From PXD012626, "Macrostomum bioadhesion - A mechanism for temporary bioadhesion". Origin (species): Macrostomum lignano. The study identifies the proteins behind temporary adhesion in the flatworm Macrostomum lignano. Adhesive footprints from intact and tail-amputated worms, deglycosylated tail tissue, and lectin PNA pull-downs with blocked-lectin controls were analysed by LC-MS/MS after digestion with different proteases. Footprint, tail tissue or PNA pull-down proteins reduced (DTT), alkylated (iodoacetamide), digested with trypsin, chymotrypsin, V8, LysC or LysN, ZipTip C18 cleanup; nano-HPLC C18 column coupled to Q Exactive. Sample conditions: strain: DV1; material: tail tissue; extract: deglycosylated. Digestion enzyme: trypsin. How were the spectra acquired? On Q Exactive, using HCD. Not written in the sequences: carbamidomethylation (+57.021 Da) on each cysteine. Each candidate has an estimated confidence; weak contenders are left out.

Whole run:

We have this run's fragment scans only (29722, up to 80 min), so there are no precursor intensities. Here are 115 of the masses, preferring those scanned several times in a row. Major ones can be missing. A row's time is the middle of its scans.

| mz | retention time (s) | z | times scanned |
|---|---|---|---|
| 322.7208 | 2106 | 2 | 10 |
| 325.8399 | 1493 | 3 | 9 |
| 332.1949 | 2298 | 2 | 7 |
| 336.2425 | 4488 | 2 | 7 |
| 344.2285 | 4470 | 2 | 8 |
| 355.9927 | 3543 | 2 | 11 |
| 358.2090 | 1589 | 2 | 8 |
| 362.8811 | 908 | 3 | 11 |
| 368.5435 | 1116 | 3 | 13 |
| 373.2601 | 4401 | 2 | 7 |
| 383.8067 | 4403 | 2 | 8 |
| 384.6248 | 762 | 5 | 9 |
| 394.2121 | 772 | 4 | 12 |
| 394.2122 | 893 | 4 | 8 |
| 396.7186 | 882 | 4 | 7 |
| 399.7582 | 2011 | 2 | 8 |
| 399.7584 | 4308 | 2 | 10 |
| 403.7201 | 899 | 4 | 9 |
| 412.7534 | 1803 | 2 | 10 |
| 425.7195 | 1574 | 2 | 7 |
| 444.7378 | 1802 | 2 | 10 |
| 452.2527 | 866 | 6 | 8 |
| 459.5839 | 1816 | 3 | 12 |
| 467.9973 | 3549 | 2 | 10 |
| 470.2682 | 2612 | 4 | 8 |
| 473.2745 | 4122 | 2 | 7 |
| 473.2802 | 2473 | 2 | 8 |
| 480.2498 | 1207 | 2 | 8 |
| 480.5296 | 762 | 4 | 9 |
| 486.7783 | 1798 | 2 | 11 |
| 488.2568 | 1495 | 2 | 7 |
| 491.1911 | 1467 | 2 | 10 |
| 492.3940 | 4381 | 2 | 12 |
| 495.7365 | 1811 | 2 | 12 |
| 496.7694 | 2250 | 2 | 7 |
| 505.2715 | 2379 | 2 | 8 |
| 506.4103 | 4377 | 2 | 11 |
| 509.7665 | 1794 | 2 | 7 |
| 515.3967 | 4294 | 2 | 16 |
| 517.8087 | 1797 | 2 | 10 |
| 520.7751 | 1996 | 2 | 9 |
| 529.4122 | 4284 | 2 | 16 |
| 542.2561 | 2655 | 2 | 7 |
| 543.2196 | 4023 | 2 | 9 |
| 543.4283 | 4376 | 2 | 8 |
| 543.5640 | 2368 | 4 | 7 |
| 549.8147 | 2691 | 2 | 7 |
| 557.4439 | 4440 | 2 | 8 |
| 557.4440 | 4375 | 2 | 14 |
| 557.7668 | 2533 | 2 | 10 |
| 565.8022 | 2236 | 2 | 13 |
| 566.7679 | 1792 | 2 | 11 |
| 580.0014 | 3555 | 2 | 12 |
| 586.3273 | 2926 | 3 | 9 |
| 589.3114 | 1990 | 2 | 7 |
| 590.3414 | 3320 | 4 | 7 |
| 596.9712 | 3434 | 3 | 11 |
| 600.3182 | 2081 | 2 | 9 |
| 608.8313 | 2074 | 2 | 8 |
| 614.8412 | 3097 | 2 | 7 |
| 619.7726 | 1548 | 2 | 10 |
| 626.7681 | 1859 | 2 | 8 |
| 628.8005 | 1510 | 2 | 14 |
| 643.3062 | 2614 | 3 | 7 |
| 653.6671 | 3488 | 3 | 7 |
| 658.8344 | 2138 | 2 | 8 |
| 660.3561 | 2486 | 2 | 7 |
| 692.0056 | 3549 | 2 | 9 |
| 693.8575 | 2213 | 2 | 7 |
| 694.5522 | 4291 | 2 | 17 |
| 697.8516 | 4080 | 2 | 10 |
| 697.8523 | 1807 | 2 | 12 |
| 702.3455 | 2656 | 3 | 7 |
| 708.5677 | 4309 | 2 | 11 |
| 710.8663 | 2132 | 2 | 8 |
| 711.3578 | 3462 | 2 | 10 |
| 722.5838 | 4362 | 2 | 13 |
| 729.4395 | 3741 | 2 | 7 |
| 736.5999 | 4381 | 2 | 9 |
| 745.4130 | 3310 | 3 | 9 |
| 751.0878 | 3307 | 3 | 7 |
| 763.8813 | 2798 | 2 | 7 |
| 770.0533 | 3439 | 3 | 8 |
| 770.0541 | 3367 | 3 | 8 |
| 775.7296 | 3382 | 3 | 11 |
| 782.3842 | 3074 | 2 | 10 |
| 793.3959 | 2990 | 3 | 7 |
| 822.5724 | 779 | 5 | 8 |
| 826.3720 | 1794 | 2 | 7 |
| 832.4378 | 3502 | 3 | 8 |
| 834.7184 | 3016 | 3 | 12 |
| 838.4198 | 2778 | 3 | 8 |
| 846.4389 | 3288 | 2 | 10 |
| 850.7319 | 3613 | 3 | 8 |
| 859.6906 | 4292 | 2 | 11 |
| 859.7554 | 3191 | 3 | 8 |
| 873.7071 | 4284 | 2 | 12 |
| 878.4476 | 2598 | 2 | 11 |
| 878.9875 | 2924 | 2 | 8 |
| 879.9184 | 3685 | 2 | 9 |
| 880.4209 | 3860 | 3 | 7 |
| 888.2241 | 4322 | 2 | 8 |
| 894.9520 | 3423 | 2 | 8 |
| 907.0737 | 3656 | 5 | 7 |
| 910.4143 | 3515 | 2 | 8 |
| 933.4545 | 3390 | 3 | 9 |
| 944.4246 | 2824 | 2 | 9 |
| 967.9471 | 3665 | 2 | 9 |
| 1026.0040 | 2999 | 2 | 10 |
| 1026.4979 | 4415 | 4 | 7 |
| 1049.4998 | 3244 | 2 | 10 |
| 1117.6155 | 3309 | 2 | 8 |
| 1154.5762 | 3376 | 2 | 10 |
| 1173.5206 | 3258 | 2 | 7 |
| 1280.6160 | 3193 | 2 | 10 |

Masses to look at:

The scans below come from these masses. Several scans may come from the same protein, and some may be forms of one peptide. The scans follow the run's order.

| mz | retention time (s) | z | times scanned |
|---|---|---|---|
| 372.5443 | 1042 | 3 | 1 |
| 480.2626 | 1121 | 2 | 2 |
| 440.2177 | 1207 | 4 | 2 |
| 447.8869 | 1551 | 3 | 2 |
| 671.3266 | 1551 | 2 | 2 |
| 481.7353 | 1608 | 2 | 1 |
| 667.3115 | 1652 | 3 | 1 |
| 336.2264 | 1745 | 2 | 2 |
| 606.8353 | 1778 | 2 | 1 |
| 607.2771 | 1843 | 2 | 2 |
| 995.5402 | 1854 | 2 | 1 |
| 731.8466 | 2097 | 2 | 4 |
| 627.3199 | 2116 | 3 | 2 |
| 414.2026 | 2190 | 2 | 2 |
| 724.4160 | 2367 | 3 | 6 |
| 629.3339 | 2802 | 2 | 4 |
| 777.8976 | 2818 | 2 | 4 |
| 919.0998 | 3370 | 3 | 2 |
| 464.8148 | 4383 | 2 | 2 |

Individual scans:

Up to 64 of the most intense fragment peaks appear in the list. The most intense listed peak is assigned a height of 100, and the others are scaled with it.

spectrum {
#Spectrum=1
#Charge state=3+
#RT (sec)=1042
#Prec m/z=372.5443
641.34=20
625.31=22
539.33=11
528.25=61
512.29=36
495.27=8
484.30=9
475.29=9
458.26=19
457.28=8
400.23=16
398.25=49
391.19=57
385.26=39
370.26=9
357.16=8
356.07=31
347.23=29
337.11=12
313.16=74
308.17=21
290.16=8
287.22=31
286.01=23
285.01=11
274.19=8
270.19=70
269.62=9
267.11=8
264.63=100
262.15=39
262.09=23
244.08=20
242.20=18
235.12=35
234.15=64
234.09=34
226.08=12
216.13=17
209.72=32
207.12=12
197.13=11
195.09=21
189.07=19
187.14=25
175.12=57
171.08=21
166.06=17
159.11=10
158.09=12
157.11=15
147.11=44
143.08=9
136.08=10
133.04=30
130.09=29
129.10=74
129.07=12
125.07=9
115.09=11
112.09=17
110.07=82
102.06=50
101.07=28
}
What each peak is: 147.11 y1 | 234.15 y2 | 347.23 y3 | 475.29 y4 | 270.19 b2 | 398.25 b3 | 512.29 b4 | 641.34 b5 | 129.10 y1-H2O | 130.09 y1-NH3 | 216.13 y2-H2O | 457.28 y4-H2O | 458.26 y4-NH3 | 495.27 b4-NH3 | 242.20 a2 | 370.26 a3 | 484.30 a4 | 101.07 immonium Q | 102.06 immonium E | 112.09 immonium R-NH3
Interpretation: RLQNEQLSK - confident
Protein: ATP synthase F1 subunit epsilon (BOX15_Mlig021519g1, A0A267GME3)

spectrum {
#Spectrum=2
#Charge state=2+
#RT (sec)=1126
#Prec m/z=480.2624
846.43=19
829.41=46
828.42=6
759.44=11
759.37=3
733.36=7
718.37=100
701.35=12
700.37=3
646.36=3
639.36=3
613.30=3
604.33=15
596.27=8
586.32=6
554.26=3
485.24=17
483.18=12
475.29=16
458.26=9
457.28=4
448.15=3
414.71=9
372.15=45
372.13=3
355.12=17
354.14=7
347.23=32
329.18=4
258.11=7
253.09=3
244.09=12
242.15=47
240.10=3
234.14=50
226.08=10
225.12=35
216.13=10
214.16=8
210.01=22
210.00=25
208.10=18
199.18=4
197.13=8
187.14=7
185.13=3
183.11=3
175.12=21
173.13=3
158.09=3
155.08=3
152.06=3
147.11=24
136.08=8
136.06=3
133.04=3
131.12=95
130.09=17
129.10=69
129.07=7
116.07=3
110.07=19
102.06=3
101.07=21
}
Compared with scan 1, the neutral mass is about 156.10 Da lighter. Shared peaks include that scan's y1, y2, y3 and y4. Shifted by that mass: scan 1's b3 to 242.15 (b2 here), b5 to 485.24 (b4 here).
What each peak is: 147.11 y1 | 234.14 y2 | 347.23 y3 | 475.29 y4 | 604.33 y5 | 718.37 y6 | 846.43 y7 | 242.15 b2 | 485.24 b4 | 613.30 b5 | 129.10 y1-H2O | 130.09 y1-NH3 | 216.13 y2-H2O | 457.28 y4-H2O | 458.26 y4-NH3 | 586.32 y5-H2O | 700.37 y6-H2O | 701.35 y6-NH3 | 828.42 y7-H2O | 829.41 y7-NH3 | 414.71 y7-H2O^2 | 225.12 b2-NH3 | 596.27 b5-NH3 | 214.16 a2 | 226.08 internal NE-H2O | 240.10 internal EQ-H2O | 244.09 internal NE | 258.11 internal EQ | 329.18 internal QLS | 354.14 internal QNE-H2O | 372.15 internal QNE | 101.07 immonium Q | 102.06 immonium E
Interpretation: LQNEQLSK - confident
Protein: ATP synthase F1 subunit epsilon (BOX15_Mlig021519g1, A0A267GME3)

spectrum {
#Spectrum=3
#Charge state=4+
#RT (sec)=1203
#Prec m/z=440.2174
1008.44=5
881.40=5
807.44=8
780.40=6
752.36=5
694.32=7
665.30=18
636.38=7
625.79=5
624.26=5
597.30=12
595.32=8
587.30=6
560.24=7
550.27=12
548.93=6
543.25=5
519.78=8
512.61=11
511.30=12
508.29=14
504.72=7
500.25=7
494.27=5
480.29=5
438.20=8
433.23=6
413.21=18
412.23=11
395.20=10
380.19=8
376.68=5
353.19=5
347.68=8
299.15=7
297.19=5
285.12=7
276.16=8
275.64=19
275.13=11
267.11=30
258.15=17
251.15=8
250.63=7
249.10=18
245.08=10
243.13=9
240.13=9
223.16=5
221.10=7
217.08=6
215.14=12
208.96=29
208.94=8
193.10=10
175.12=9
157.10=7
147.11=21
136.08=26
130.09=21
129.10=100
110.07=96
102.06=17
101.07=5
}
What each peak is: 147.11 y1 | 276.16 y2 | 413.21 y3 | 550.27 y4 | 275.64 y4^2 | 665.30 y5 | 1008.44 y8 | 504.72 y8^2 | 625.79 y10^2 | 694.32 y11^2 | 548.93 y13^3 | 508.29 b4 | 433.23 b7^2 | 129.10 y1-H2O | 130.09 y1-NH3 | 258.15 y2-H2O | 395.20 y3-H2O | 438.20 y7-H2O^2 | 560.24 y9-H2O^2 | 480.29 a4 | 380.19 internal EHL | 102.06 immonium E | 110.07 immonium H
Interpretation: LKEHLEDEVDHHEK - confident
Protein: a variant or close relative of ATP synthase F1 subunit epsilon (BOX15_Mlig021519g1, A0A267GME3)

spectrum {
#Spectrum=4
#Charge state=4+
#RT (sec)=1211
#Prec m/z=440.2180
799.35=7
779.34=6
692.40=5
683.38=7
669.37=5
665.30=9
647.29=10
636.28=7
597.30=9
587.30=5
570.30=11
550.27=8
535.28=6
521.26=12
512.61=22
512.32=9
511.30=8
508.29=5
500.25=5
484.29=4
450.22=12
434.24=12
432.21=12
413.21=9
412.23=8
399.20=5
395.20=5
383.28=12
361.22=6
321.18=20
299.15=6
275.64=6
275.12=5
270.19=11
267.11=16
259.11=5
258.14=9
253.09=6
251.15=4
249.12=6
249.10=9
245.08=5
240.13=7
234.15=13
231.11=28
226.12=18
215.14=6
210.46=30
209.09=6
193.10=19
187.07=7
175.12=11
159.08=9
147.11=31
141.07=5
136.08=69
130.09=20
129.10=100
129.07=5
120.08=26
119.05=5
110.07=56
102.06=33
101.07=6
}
The same precursor as scan 3 and at about the same time. Shared peaks include that scan's b4, y1, y3, y4, y4^2 and y5.
What each peak is: 147.11 y1 | 413.21 y3 | 550.27 y4 | 275.64 y4^2 | 665.30 y5 | 508.29 b4 | 129.10 y1-H2O | 130.09 y1-NH3 | 258.14 y2-H2O | 395.20 y3-H2O | 647.29 y5-H2O | 102.06 immonium E | 110.07 immonium H
Interpretation: LKEHLEDEVDHHEK - probable
Protein: a variant or close relative of ATP synthase F1 subunit epsilon (BOX15_Mlig021519g1, A0A267GME3)

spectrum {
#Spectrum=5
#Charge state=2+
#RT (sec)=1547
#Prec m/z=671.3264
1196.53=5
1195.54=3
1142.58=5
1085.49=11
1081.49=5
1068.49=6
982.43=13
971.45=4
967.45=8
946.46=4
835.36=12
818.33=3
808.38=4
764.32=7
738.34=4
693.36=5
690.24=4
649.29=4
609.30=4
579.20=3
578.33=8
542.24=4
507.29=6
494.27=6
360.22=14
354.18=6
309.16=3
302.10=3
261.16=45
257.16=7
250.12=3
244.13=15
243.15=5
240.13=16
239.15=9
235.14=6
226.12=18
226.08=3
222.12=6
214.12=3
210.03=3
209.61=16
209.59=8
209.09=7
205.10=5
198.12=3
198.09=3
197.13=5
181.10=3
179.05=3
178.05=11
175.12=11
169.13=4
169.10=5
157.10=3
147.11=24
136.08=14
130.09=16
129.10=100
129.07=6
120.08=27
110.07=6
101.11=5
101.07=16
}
What each peak is: 147.11 y1 | 261.16 y2 | 360.22 y3 | 507.29 y4 | 578.33 y5 | 693.36 y6 | 808.38 y7 | 971.45 y8 | 1085.49 y9 | 257.16 b2 | 649.29 b5 | 764.32 b6 | 835.36 b7 | 982.43 b8 | 1081.49 b9 | 1195.54 b10 | 129.10 y1-H2O | 130.09 y1-NH3 | 243.15 y2-H2O | 244.13 y2-NH3 | 1196.53 y10-NH3 | 239.15 b2-H2O | 240.13 b2-NH3 | 354.18 b3-NH3 | 818.33 b7-NH3 | 101.11 a1 | 214.12 internal VN | 302.10 internal DDA | 101.07 immonium Q | 120.08 immonium F | 136.08 immonium Y
Interpretation: KQNYDDAFVNK - confident
Protein: Uncharacterized protein (BOX15_Mlig012489g1, A0A267EPZ4)

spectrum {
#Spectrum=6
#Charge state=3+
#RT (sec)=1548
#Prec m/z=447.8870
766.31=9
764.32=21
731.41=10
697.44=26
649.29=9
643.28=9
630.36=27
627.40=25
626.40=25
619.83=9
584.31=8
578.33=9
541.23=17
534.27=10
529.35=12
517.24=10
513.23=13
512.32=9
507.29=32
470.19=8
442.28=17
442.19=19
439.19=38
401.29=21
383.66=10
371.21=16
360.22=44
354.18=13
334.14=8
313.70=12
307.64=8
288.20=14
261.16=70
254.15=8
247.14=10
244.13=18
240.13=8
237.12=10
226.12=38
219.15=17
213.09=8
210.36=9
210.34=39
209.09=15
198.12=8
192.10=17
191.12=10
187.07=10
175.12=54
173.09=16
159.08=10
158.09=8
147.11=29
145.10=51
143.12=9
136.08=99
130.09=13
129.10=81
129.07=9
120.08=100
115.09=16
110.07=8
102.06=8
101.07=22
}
Same neutral mass as scan 5, in a different charge state and at about the same time. Recurring here: scan 5's b5, b6, y1, y2, y3, y4 and y5.
What each peak is: 147.11 y1 | 261.16 y2 | 360.22 y3 | 507.29 y4 | 254.15 y4^2 | 578.33 y5 | 371.21 b3 | 534.27 b4 | 649.29 b5 | 764.32 b6 | 129.10 y1-H2O | 130.09 y1-NH3 | 244.13 y2-NH3 | 240.13 b2-NH3 | 354.18 b3-NH3 | 517.24 b4-NH3 | 334.14 internal DAF | 101.07 immonium Q | 120.08 immonium F | 136.08 immonium Y
Interpretation: KQNYDDAFVNK - confident
Protein: Uncharacterized protein (BOX15_Mlig012489g1, A0A267EPZ4)

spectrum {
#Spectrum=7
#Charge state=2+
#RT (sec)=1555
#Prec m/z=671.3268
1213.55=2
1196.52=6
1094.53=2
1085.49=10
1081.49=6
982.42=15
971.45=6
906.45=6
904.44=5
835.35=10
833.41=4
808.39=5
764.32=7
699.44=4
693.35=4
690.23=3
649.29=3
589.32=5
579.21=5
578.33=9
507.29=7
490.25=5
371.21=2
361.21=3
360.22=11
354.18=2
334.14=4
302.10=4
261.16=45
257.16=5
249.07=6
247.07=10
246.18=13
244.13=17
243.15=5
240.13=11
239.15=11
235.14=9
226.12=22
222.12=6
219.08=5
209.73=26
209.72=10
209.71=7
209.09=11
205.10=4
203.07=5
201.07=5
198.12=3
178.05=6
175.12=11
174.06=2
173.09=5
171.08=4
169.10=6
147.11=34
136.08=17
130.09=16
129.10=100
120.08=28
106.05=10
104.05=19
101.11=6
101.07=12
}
Same neutral mass as scan 6, at another charge and at about the same time. Shared peaks include that scan's b3, b5, b6, y1, y2, y3, y4 and y5.
What each peak is: 147.11 y1 | 261.16 y2 | 360.22 y3 | 507.29 y4 | 578.33 y5 | 693.35 y6 | 808.39 y7 | 971.45 y8 | 1085.49 y9 | 1213.55 y10 | 257.16 b2 | 371.21 b3 | 649.29 b5 | 764.32 b6 | 835.35 b7 | 982.42 b8 | 1081.49 b9 | 129.10 y1-H2O | 130.09 y1-NH3 | 243.15 y2-H2O | 244.13 y2-NH3 | 1196.52 y10-NH3 | 239.15 b2-H2O | 240.13 b2-NH3 | 354.18 b3-NH3 | 101.11 a1 | 302.10 internal DDA | 334.14 internal DAF | 101.07 immonium Q | 120.08 immonium F | 136.08 immonium Y
Interpretation: KQNYDDAFVNK - confident
Protein: Uncharacterized protein (BOX15_Mlig012489g1, A0A267EPZ4)

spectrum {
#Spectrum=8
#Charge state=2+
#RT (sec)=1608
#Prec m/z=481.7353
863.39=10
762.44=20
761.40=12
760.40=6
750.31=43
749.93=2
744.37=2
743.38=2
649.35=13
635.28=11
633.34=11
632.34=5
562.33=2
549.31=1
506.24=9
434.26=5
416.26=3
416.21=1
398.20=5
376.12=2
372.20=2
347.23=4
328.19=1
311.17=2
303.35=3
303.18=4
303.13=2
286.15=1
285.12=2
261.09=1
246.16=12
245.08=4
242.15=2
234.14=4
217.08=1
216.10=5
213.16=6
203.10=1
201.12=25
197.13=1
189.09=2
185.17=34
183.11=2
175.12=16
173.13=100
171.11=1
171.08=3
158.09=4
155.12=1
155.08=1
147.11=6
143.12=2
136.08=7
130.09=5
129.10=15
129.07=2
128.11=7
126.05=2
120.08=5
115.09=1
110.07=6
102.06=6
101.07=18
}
What each peak is: 175.12 y1 | 246.16 y2 | 506.24 y4 | 635.28 y5 | 750.31 y6 | 863.39 y7 | 213.16 b2 | 328.19 b3 | 158.09 y1-NH3 | 185.17 a2 | 376.12 internal DEM | 102.06 immonium E
Interpretation: VLDEMEAR - confident
Protein: Protein lin-7 homolog (BOX15_Mlig001331g3, A0A267GC45)

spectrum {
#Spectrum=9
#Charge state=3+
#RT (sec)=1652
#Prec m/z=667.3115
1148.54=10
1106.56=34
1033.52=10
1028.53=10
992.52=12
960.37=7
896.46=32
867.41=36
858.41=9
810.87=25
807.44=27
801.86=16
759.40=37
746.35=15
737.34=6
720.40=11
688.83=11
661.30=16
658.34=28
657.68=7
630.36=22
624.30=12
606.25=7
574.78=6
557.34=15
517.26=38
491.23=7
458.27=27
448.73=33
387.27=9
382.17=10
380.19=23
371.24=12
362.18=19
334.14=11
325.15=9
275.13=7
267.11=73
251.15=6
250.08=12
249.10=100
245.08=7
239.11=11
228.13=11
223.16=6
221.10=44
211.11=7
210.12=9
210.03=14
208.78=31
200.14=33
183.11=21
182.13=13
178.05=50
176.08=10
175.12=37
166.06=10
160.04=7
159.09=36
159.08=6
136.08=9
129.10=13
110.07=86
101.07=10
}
What each peak is: 175.12 y1 | 387.27 y3 | 630.36 y5 | 759.40 y6 | 896.46 y7 | 448.73 y7^2 | 1033.52 y8 | 517.26 y8^2 | 1148.54 y9 | 574.78 y9^2 | 624.30 y10^2 | 688.83 y11^2 | 746.35 y12^2 | 810.87 y13^2 | 867.41 y14^2 | 267.11 b2 | 380.19 b3 | 737.34 y12-H2O^2 | 801.86 y13-H2O^2 | 858.41 y14-H2O^2 | 249.10 b2-H2O | 362.18 b3-H2O | 491.23 b4-H2O | 606.25 b5-H2O | 239.11 a2 | 661.30 p-H2O^3 | 223.16 internal HL-CO | 245.08 internal ED | 251.15 internal HL | 275.13 internal HH | 110.07 immonium H
Interpretation: EHLEDEVDHHENEIVR - confident
Protein: ATP synthase F1 subunit epsilon (BOX15_Mlig021519g1, A0A267GME3)

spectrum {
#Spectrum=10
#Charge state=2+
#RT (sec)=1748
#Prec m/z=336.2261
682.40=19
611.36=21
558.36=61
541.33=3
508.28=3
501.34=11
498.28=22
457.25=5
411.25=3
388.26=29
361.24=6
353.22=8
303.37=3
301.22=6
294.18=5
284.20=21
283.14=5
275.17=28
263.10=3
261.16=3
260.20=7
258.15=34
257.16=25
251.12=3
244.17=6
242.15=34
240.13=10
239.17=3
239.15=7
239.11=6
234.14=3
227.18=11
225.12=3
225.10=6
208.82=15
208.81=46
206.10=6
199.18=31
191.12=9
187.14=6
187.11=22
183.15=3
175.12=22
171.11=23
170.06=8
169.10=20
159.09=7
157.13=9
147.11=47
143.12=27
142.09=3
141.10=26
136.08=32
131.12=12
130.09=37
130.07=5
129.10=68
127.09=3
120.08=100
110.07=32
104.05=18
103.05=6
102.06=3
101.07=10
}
What each peak is: 147.11 y1 | 388.26 y4 | 501.34 y5 | 558.36 y6 | 171.11 b2 | 284.20 b3 | 129.10 y1-H2O | 130.09 y1-NH3 | 541.33 y6-NH3 | 143.12 a2 | 242.15 internal GIA
Interpretation: LGIAVAK - possible; alternatively GLIAGLK - unlikely
The evidence is split between these peptides.
Protein: U3 small nucleolar RNA-associated protein 25 homolog (A0A1I8IQ85), if the peptide is right

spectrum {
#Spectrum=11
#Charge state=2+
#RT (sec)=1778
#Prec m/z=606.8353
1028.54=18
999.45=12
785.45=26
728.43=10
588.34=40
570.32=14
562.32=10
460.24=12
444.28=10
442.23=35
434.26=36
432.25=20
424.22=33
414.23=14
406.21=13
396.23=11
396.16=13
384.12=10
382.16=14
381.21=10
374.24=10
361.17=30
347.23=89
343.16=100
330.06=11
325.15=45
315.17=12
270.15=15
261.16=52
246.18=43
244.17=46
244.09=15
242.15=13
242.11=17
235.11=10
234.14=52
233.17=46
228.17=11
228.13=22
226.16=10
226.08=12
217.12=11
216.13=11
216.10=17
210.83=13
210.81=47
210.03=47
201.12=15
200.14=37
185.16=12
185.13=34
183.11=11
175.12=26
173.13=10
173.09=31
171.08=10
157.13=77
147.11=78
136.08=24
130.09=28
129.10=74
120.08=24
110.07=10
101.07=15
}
What each peak is: 147.11 y1 | 244.17 y2 | 444.28 y4 | 728.43 y7 | 785.45 y8 | 1028.54 y10 | 185.13 b2 | 129.10 y1-H2O | 130.09 y1-NH3 | 226.16 y2-H2O | 157.13 a2 | 101.07 immonium Q
Interpretation: ALNEGGVQSLPK - confident
Protein: Electron transfer flavoprotein-ubiquinone oxidoreductase (A0A1I8IYY6)

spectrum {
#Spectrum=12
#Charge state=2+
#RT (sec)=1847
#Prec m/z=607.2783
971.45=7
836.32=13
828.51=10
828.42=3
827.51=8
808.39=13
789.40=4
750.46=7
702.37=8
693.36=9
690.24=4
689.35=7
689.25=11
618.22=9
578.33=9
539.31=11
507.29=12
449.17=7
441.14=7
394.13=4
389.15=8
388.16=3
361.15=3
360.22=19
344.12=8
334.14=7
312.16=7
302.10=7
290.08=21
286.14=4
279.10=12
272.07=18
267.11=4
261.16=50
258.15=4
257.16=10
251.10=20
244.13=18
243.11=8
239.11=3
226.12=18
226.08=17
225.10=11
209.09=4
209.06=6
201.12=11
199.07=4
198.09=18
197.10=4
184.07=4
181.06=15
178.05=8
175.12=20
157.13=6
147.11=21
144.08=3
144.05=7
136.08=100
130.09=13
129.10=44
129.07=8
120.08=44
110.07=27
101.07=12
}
Against scan 5, this peptide measures about 128.10 Da lighter. The peaks in common include that scan's y1, y2, y3, y4, y5, y6, y7 and y8.
What each peak is: 147.11 y1 | 261.16 y2 | 360.22 y3 | 507.29 y4 | 578.33 y5 | 693.36 y6 | 808.39 y7 | 971.45 y8 | 243.11 b2 | 129.10 y1-H2O | 130.09 y1-NH3 | 244.13 y2-NH3 | 225.10 b2-H2O | 226.08 b2-NH3 | 388.16 b3-H2O | 389.15 b3-NH3 | 618.22 b5-H2O | 689.25 b6-H2O | 690.24 b6-NH3 | 836.32 b7-H2O | 101.07 a1 | 251.10 internal YD-CO | 279.10 internal YD | 302.10 internal DDA | 334.14 internal DAF | 394.13 internal YDD | 449.17 internal DDAF | 120.08 immonium F | 136.08 immonium Y
Interpretation: QNYDDAFVNK - confident
Protein: Uncharacterized protein (BOX15_Mlig012489g1, A0A267EPZ4)

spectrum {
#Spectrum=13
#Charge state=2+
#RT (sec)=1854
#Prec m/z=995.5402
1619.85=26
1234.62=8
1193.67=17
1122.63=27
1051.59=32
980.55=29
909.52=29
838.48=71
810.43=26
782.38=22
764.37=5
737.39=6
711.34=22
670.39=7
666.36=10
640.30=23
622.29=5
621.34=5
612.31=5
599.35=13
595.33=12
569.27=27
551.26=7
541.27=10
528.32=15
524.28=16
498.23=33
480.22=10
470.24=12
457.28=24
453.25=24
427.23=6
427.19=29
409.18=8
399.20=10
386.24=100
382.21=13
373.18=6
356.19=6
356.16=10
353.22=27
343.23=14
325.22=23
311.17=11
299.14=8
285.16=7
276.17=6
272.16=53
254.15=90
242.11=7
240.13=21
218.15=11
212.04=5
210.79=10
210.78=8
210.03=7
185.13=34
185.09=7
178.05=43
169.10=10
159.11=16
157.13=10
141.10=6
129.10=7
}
What each peak is: 218.15 y2 | 386.24 y4 | 457.28 y5 | 528.32 y6 | 599.35 y7 | 670.39 y8 | 838.48 y10 | 909.52 y11 | 980.55 y12 | 1051.59 y13 | 1122.63 y14 | 1193.67 y15 | 1619.85 y21 | 810.43 y21^2 | 185.13 b2 | 272.16 b3 | 129.10 y1-H2O | 254.15 b3-H2O | 353.22 b4-H2O | 157.13 a2 | 141.10 internal AP-CO | 169.10 internal AP | 185.09 internal PS | 240.13 internal AAP | 242.11 internal PSG | 285.16 internal AAAA | 299.14 internal PSGG | 311.17 internal AAAP | 356.16 internal PSGGG | 382.21 internal PAAAA | 427.19 internal PSGGGA | 453.25 internal PAAAAA
Interpretation: LASVPSGGGAAAAAAPAAAAAPAAK - confident
Protein: Large ribosomal subunit protein P2 (BOX15_Mlig024093g1, A0A267EPU5)

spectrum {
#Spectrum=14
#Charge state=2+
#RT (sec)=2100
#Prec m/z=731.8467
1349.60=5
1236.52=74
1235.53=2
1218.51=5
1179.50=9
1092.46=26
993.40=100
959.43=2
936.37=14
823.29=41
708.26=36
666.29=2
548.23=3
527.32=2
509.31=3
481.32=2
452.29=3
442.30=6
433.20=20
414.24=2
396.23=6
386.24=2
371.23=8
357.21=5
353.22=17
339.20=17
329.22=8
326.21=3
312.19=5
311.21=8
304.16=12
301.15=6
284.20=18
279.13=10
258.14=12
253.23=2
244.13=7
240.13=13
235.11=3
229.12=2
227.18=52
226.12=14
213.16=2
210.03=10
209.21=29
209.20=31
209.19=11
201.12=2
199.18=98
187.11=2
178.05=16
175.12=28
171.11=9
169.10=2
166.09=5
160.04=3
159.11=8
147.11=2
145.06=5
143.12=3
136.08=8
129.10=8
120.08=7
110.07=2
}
What each peak is: 175.12 y1 | 304.16 y2 | 433.20 y3 | 548.23 y4 | 708.26 y5 | 823.29 y6 | 936.37 y7 | 993.40 y8 | 1092.46 y9 | 1179.50 y10 | 1236.52 y11 | 1349.60 y12 | 227.18 b2 | 284.20 b3 | 371.23 b4 | 527.32 b6 | 1218.51 y11-H2O | 353.22 b4-H2O | 452.29 b5-H2O | 509.31 b6-H2O | 199.18 a2 | 143.12 internal LG-CO | 145.06 internal GS | 159.11 internal SV-CO | 169.10 internal SV-H2O | 171.11 internal LG | 187.11 internal SV | 201.12 internal ID-CO | 226.12 internal GSV-H2O | 229.12 internal ID | 240.13 internal LGS-H2O | 244.13 internal GSV | 258.14 internal LGS | 301.15 internal GSVG | 357.21 internal LGSV
Interpretation: ILGSVGIDCDEER - confident
Protein: Large ribosomal subunit protein P2 (BOX15_Mlig024093g1, A0A267EPU5)

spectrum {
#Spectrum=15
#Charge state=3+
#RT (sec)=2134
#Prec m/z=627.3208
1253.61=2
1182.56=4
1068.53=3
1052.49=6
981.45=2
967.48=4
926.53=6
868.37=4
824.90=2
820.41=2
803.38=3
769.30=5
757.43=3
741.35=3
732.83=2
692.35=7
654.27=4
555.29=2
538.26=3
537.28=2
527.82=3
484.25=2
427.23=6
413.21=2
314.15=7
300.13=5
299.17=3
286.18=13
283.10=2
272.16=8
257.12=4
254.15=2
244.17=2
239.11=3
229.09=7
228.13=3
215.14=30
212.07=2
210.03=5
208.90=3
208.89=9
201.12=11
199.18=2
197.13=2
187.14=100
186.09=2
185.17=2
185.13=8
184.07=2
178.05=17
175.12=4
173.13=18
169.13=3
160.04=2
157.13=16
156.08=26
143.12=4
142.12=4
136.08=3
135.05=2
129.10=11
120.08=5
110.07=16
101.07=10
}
What each peak is: no assignments
Interpretation: unidentified

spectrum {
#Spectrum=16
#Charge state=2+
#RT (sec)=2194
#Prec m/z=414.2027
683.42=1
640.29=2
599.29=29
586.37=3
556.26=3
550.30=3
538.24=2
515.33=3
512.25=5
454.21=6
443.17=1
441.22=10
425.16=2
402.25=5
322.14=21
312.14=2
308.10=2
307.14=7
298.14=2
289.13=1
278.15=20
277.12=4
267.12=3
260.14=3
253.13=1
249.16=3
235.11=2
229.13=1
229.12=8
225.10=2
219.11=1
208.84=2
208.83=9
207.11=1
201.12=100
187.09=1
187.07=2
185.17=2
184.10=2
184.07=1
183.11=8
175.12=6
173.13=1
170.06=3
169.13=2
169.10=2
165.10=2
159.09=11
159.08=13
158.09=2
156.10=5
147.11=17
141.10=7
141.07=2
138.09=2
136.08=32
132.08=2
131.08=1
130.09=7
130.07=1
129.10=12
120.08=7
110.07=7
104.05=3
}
What each peak is: 147.11 y1 | 278.15 y2 | 441.22 y3 | 512.25 y4 | 599.29 y5 | 229.12 b2 | 129.10 y1-H2O | 130.09 y1-NH3 | 260.14 y2-H2O | 298.14 b3-H2O | 201.12 a2 | 131.08 internal SA-CO | 141.07 internal SA-H2O | 159.08 internal SA | 207.11 internal AY-CO | 235.11 internal AY | 322.14 internal SAY | 104.05 immonium M | 136.08 immonium Y
Interpretation: DLSAYMK - probable
Protein: Uncharacterized protein (BOX15_Mlig012489g1, A0A267EPZ4)

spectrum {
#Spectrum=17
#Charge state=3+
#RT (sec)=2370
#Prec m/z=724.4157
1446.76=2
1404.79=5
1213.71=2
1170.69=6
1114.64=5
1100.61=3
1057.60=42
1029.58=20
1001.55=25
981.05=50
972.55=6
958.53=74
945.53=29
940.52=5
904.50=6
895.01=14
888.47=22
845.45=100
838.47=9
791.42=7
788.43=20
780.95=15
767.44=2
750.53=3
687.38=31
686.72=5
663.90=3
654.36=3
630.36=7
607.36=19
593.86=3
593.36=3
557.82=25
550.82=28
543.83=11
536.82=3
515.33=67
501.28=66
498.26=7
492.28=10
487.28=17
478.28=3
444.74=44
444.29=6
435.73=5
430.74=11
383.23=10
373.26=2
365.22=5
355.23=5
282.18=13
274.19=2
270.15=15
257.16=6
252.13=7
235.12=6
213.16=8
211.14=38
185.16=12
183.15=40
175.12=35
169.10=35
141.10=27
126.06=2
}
What each peak is: no assignments
Interpretation: unassigned

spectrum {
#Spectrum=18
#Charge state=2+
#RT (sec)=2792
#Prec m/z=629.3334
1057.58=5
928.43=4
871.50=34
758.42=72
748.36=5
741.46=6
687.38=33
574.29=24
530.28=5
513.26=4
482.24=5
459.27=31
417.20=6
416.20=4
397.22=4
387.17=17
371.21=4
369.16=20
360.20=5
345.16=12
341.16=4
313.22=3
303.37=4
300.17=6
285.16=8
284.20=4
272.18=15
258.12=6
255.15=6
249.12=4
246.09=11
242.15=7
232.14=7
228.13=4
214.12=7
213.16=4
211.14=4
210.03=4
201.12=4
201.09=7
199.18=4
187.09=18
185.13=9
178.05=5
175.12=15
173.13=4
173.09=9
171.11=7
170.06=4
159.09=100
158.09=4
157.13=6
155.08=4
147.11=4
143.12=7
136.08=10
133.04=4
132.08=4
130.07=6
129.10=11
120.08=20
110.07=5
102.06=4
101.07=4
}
What each peak is: 175.12 y1 | 232.14 y2 | 360.20 y3 | 459.27 y4 | 574.29 y5 | 687.38 y6 | 758.42 y7 | 871.50 y8 | 1057.58 y9 | 201.09 b2 | 387.17 b3 | 158.09 y1-NH3 | 369.16 b3-H2O | 482.24 b4-H2O | 102.06 a1 | 173.09 a2 | 157.13 internal LA-CO | 185.13 internal LA | 228.13 internal VQ | 258.12 internal AW | 272.18 internal WL-CO | 285.16 internal VQG | 300.17 internal WL | 371.21 internal AWL | 101.07 immonium Q | 159.09 immonium W
Interpretation: EAWLAIDVQGR - confident
Protein: Uncharacterized protein (BOX15_Mlig012489g1, A0A267EPZ4)

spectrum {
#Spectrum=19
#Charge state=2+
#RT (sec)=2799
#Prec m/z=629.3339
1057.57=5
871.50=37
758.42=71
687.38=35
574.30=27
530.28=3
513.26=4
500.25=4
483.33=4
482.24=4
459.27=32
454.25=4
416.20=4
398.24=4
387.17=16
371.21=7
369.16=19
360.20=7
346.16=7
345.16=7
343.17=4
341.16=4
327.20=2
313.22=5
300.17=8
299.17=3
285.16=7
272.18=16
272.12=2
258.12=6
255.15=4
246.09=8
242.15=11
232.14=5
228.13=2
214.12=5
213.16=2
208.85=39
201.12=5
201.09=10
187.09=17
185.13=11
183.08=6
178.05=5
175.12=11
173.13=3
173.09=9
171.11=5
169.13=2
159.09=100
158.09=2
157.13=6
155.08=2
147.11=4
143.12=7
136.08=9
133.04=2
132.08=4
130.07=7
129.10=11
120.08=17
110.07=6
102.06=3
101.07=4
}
Same precursor as scan 18 and at about the same time. The peaks in common include scan 18's y2, y3, y4, y5, y6, y7, y8 and y9.
What each peak is: 175.12 y1 | 232.14 y2 | 360.20 y3 | 459.27 y4 | 574.30 y5 | 687.38 y6 | 758.42 y7 | 871.50 y8 | 1057.57 y9 | 201.09 b2 | 387.17 b3 | 500.25 b4 | 158.09 y1-NH3 | 343.17 y3-NH3 | 183.08 b2-H2O | 369.16 b3-H2O | 482.24 b4-H2O | 102.06 a1 | 173.09 a2 | 157.13 internal LA-CO | 185.13 internal LA | 228.13 internal VQ | 258.12 internal AW | 272.18 internal WL-CO | 285.16 internal VQG | 300.17 internal WL | 371.21 internal AWL | 101.07 immonium Q | 159.09 immonium W
Interpretation: EAWLAIDVQGR - confident
Protein: Uncharacterized protein (BOX15_Mlig012489g1, A0A267EPZ4)

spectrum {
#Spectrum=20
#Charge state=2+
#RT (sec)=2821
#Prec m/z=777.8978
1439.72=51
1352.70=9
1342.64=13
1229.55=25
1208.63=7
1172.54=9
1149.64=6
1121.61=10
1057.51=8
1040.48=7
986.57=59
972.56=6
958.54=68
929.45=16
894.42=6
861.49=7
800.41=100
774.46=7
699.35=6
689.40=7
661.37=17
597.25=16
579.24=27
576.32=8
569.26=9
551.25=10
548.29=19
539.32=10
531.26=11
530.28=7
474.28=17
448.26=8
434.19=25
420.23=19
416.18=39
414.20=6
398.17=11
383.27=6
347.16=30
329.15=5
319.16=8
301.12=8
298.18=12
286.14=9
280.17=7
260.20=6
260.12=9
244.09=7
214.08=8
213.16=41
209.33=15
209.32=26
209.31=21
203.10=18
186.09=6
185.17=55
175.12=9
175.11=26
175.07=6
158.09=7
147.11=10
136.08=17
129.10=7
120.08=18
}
What each peak is: 175.12 y1 | 474.28 y3 | 800.41 y7 | 929.45 y8 | 1057.51 y9 | 1172.54 y10 | 1229.55 y11 | 1342.64 y12 | 213.16 b2 | 383.27 b4 | 158.09 y1-NH3 | 1040.48 y9-NH3 | 185.17 a2 | 286.14 internal LGD | 301.12 internal GDQ | 414.20 internal LGDQ
Interpretation: LVLGDQEPGGDLWR - confident
Protein: Fibrinogen C-terminal domain-containing protein (BOX15_Mlig014133g2, A0A267H5G7)

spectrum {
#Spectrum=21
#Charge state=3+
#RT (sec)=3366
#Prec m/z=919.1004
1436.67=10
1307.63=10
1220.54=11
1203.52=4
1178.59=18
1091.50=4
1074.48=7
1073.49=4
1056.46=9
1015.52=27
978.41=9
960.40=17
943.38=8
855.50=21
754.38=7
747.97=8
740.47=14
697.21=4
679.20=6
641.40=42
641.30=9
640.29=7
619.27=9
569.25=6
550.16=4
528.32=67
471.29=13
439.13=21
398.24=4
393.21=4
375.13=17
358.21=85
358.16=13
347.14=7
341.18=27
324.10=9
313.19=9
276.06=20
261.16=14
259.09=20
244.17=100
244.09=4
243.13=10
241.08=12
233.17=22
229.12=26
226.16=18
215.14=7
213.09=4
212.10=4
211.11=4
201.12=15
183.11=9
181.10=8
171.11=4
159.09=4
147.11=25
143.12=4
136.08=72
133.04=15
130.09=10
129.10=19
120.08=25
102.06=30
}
What each peak is: 147.11 y1 | 244.17 y2 | 358.21 y3 | 471.29 y4 | 528.32 y5 | 641.40 y6 | 740.47 y7 | 855.50 y8 | 1015.52 y9 | 1178.59 y10 | 1307.63 y11 | 1436.67 y12 | 261.16 b2 | 619.27 b5 | 978.41 b9 | 1091.50 b10 | 1220.54 b11 | 129.10 y1-H2O | 130.09 y1-NH3 | 226.16 y2-H2O | 341.18 y3-NH3 | 960.40 b9-H2O | 1073.49 b10-H2O | 1074.48 b10-NH3 | 1203.52 b11-NH3 | 233.17 a2 | 143.12 internal LG-CO | 171.11 internal LG | 201.12 internal EV-CO | 211.11 internal EV-H2O | 212.10 internal NP | 215.14 internal TI | 229.12 internal EV | 241.08 internal EE-H2O | 243.13 internal IE | 244.09 internal DQ | 259.09 internal EE | 276.06 internal CD | 324.10 internal YC | 358.16 internal EVE | 375.13 internal CDV | 398.24 internal LGLN | 439.13 internal YCD | 102.06 immonium E | 120.08 immonium F | 133.04 immonium C(cam) | 136.08 immonium Y
Interpretation: LFDQDNSGTIEVEEYCDVLGLNPK - confident
Protein: Uncharacterized protein (BOX15_Mlig012489g1, A0A267EPZ4)

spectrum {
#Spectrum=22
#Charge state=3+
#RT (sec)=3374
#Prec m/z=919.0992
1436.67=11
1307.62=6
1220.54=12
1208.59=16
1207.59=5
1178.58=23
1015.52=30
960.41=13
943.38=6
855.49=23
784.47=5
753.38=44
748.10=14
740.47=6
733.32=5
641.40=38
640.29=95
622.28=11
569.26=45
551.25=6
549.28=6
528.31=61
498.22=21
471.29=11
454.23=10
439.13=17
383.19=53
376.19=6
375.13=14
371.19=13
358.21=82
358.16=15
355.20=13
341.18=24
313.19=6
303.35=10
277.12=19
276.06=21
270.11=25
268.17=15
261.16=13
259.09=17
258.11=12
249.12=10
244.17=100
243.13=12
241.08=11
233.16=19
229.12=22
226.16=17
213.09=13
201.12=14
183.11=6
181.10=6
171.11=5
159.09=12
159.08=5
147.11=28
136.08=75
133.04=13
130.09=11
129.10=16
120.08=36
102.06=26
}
The same precursor as scan 21 and at about the same time. Shared peaks include that scan's y5, y6, y7, y8, y9, y10, y11 and y12.
What each peak is: 147.11 y1 | 244.17 y2 | 358.21 y3 | 471.29 y4 | 528.31 y5 | 641.40 y6 | 740.47 y7 | 855.49 y8 | 1015.52 y9 | 1178.58 y10 | 1307.62 y11 | 1436.67 y12 | 261.16 b2 | 376.19 b3 | 733.32 b6 | 1220.54 b11 | 129.10 y1-H2O | 130.09 y1-NH3 | 226.16 y2-H2O | 341.18 y3-NH3 | 960.41 b9-H2O | 233.16 a2 | 159.08 internal GT | 171.11 internal LG | 201.12 internal EV-CO | 229.12 internal EV | 241.08 internal EE-H2O | 243.13 internal IE | 259.09 internal EE | 276.06 internal CD | 358.16 internal EVE | 375.13 internal CDV | 439.13 internal YCD | 102.06 immonium E | 120.08 immonium F | 133.04 immonium C(cam) | 136.08 immonium Y
Interpretation: LFDQDNSGTIEVEEYCDVLGLNPK - confident
Protein: Uncharacterized protein (BOX15_Mlig012489g1, A0A267EPZ4)

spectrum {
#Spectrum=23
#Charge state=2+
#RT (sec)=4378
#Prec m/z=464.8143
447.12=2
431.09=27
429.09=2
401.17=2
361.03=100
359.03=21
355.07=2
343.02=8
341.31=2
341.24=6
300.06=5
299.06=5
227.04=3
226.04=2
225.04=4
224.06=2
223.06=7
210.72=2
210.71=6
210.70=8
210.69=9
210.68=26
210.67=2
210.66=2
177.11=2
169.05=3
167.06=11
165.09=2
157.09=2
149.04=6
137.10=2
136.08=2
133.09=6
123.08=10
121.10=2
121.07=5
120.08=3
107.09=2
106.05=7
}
What each peak is: no assignments
Interpretation: unknown

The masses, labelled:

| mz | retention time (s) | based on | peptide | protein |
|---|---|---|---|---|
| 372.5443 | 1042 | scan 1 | RLQNEQLSK | ATP synthase F1 subunit epsilon (A0A267GME3) |
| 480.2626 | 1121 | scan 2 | LQNEQLSK | ATP synthase F1 subunit epsilon (A0A267GME3) |
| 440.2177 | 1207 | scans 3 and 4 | LKEHLEDEVDHHEK | a variant or close relative of ATP synthase F1 subunit epsilon (A0A267GME3) |
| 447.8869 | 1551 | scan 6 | KQNYDDAFVNK | Uncharacterized protein (A0A267EPZ4) |
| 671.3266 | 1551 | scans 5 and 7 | KQNYDDAFVNK | Uncharacterized protein (A0A267EPZ4) |
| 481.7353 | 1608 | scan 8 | VLDEMEAR | Protein lin-7 homolog (A0A267GC45) |
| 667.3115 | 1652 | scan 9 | EHLEDEVDHHENEIVR | ATP synthase F1 subunit epsilon (A0A267GME3) |
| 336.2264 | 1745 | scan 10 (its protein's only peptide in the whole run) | LGIAVAK (uncertain) | U3 small nucleolar RNA-associated protein 25 homolog (A0A1I8IQ85), if the peptide is right (rests on one peptide) |
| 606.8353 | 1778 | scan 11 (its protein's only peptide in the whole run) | ALNEGGVQSLPK | Electron transfer flavoprotein-ubiquinone oxidoreductase (A0A1I8IYY6) (rests on one peptide) |
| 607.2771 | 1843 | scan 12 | QNYDDAFVNK | Uncharacterized protein (A0A267EPZ4) |
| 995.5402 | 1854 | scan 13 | LASVPSGGGAAAAAAPAAAAAPAAK | Large ribosomal subunit protein P2 (A0A267EPU5) |
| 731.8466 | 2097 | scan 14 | ILGSVGIDCDEER | Large ribosomal subunit protein P2 (A0A267EPU5) |
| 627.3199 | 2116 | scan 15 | unknown | - |
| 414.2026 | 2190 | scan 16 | DLSAYMK | Uncharacterized protein (A0A267EPZ4) |
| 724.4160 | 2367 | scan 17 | unknown | - |
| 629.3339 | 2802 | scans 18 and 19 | EAWLAIDVQGR | Uncharacterized protein (A0A267EPZ4) |
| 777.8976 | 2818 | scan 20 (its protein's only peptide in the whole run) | LVLGDQEPGGDLWR | Fibrinogen C-terminal domain-containing protein (A0A267H5G7) (rests on one peptide) |
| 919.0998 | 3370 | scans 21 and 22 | LFDQDNSGTIEVEEYCDVLGLNPK | Uncharacterized protein (A0A267EPZ4) |
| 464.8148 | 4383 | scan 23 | unknown | - |

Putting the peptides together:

- Scans 1, 2, 3, 4 and 9: 4 peptides of ATP synthase F1 subunit epsilon (BOX15_Mlig021519g1, A0A267GME3) or of its close relatives.
- Scans 5, 6, 7, 12, 16, 18, 19, 21 and 22: 5 peptides of Uncharacterized protein (BOX15_Mlig012489g1, A0A267EPZ4). These scans cover residues 6-16, 23-40 and 44-67 of its 172 residues.
- Scans 13 and 14: 2 peptides of Large ribosomal subunit protein P2 (BOX15_Mlig024093g1, A0A267EPU5). These scans cover residues 46-58 and 82-106 of its 130 residues.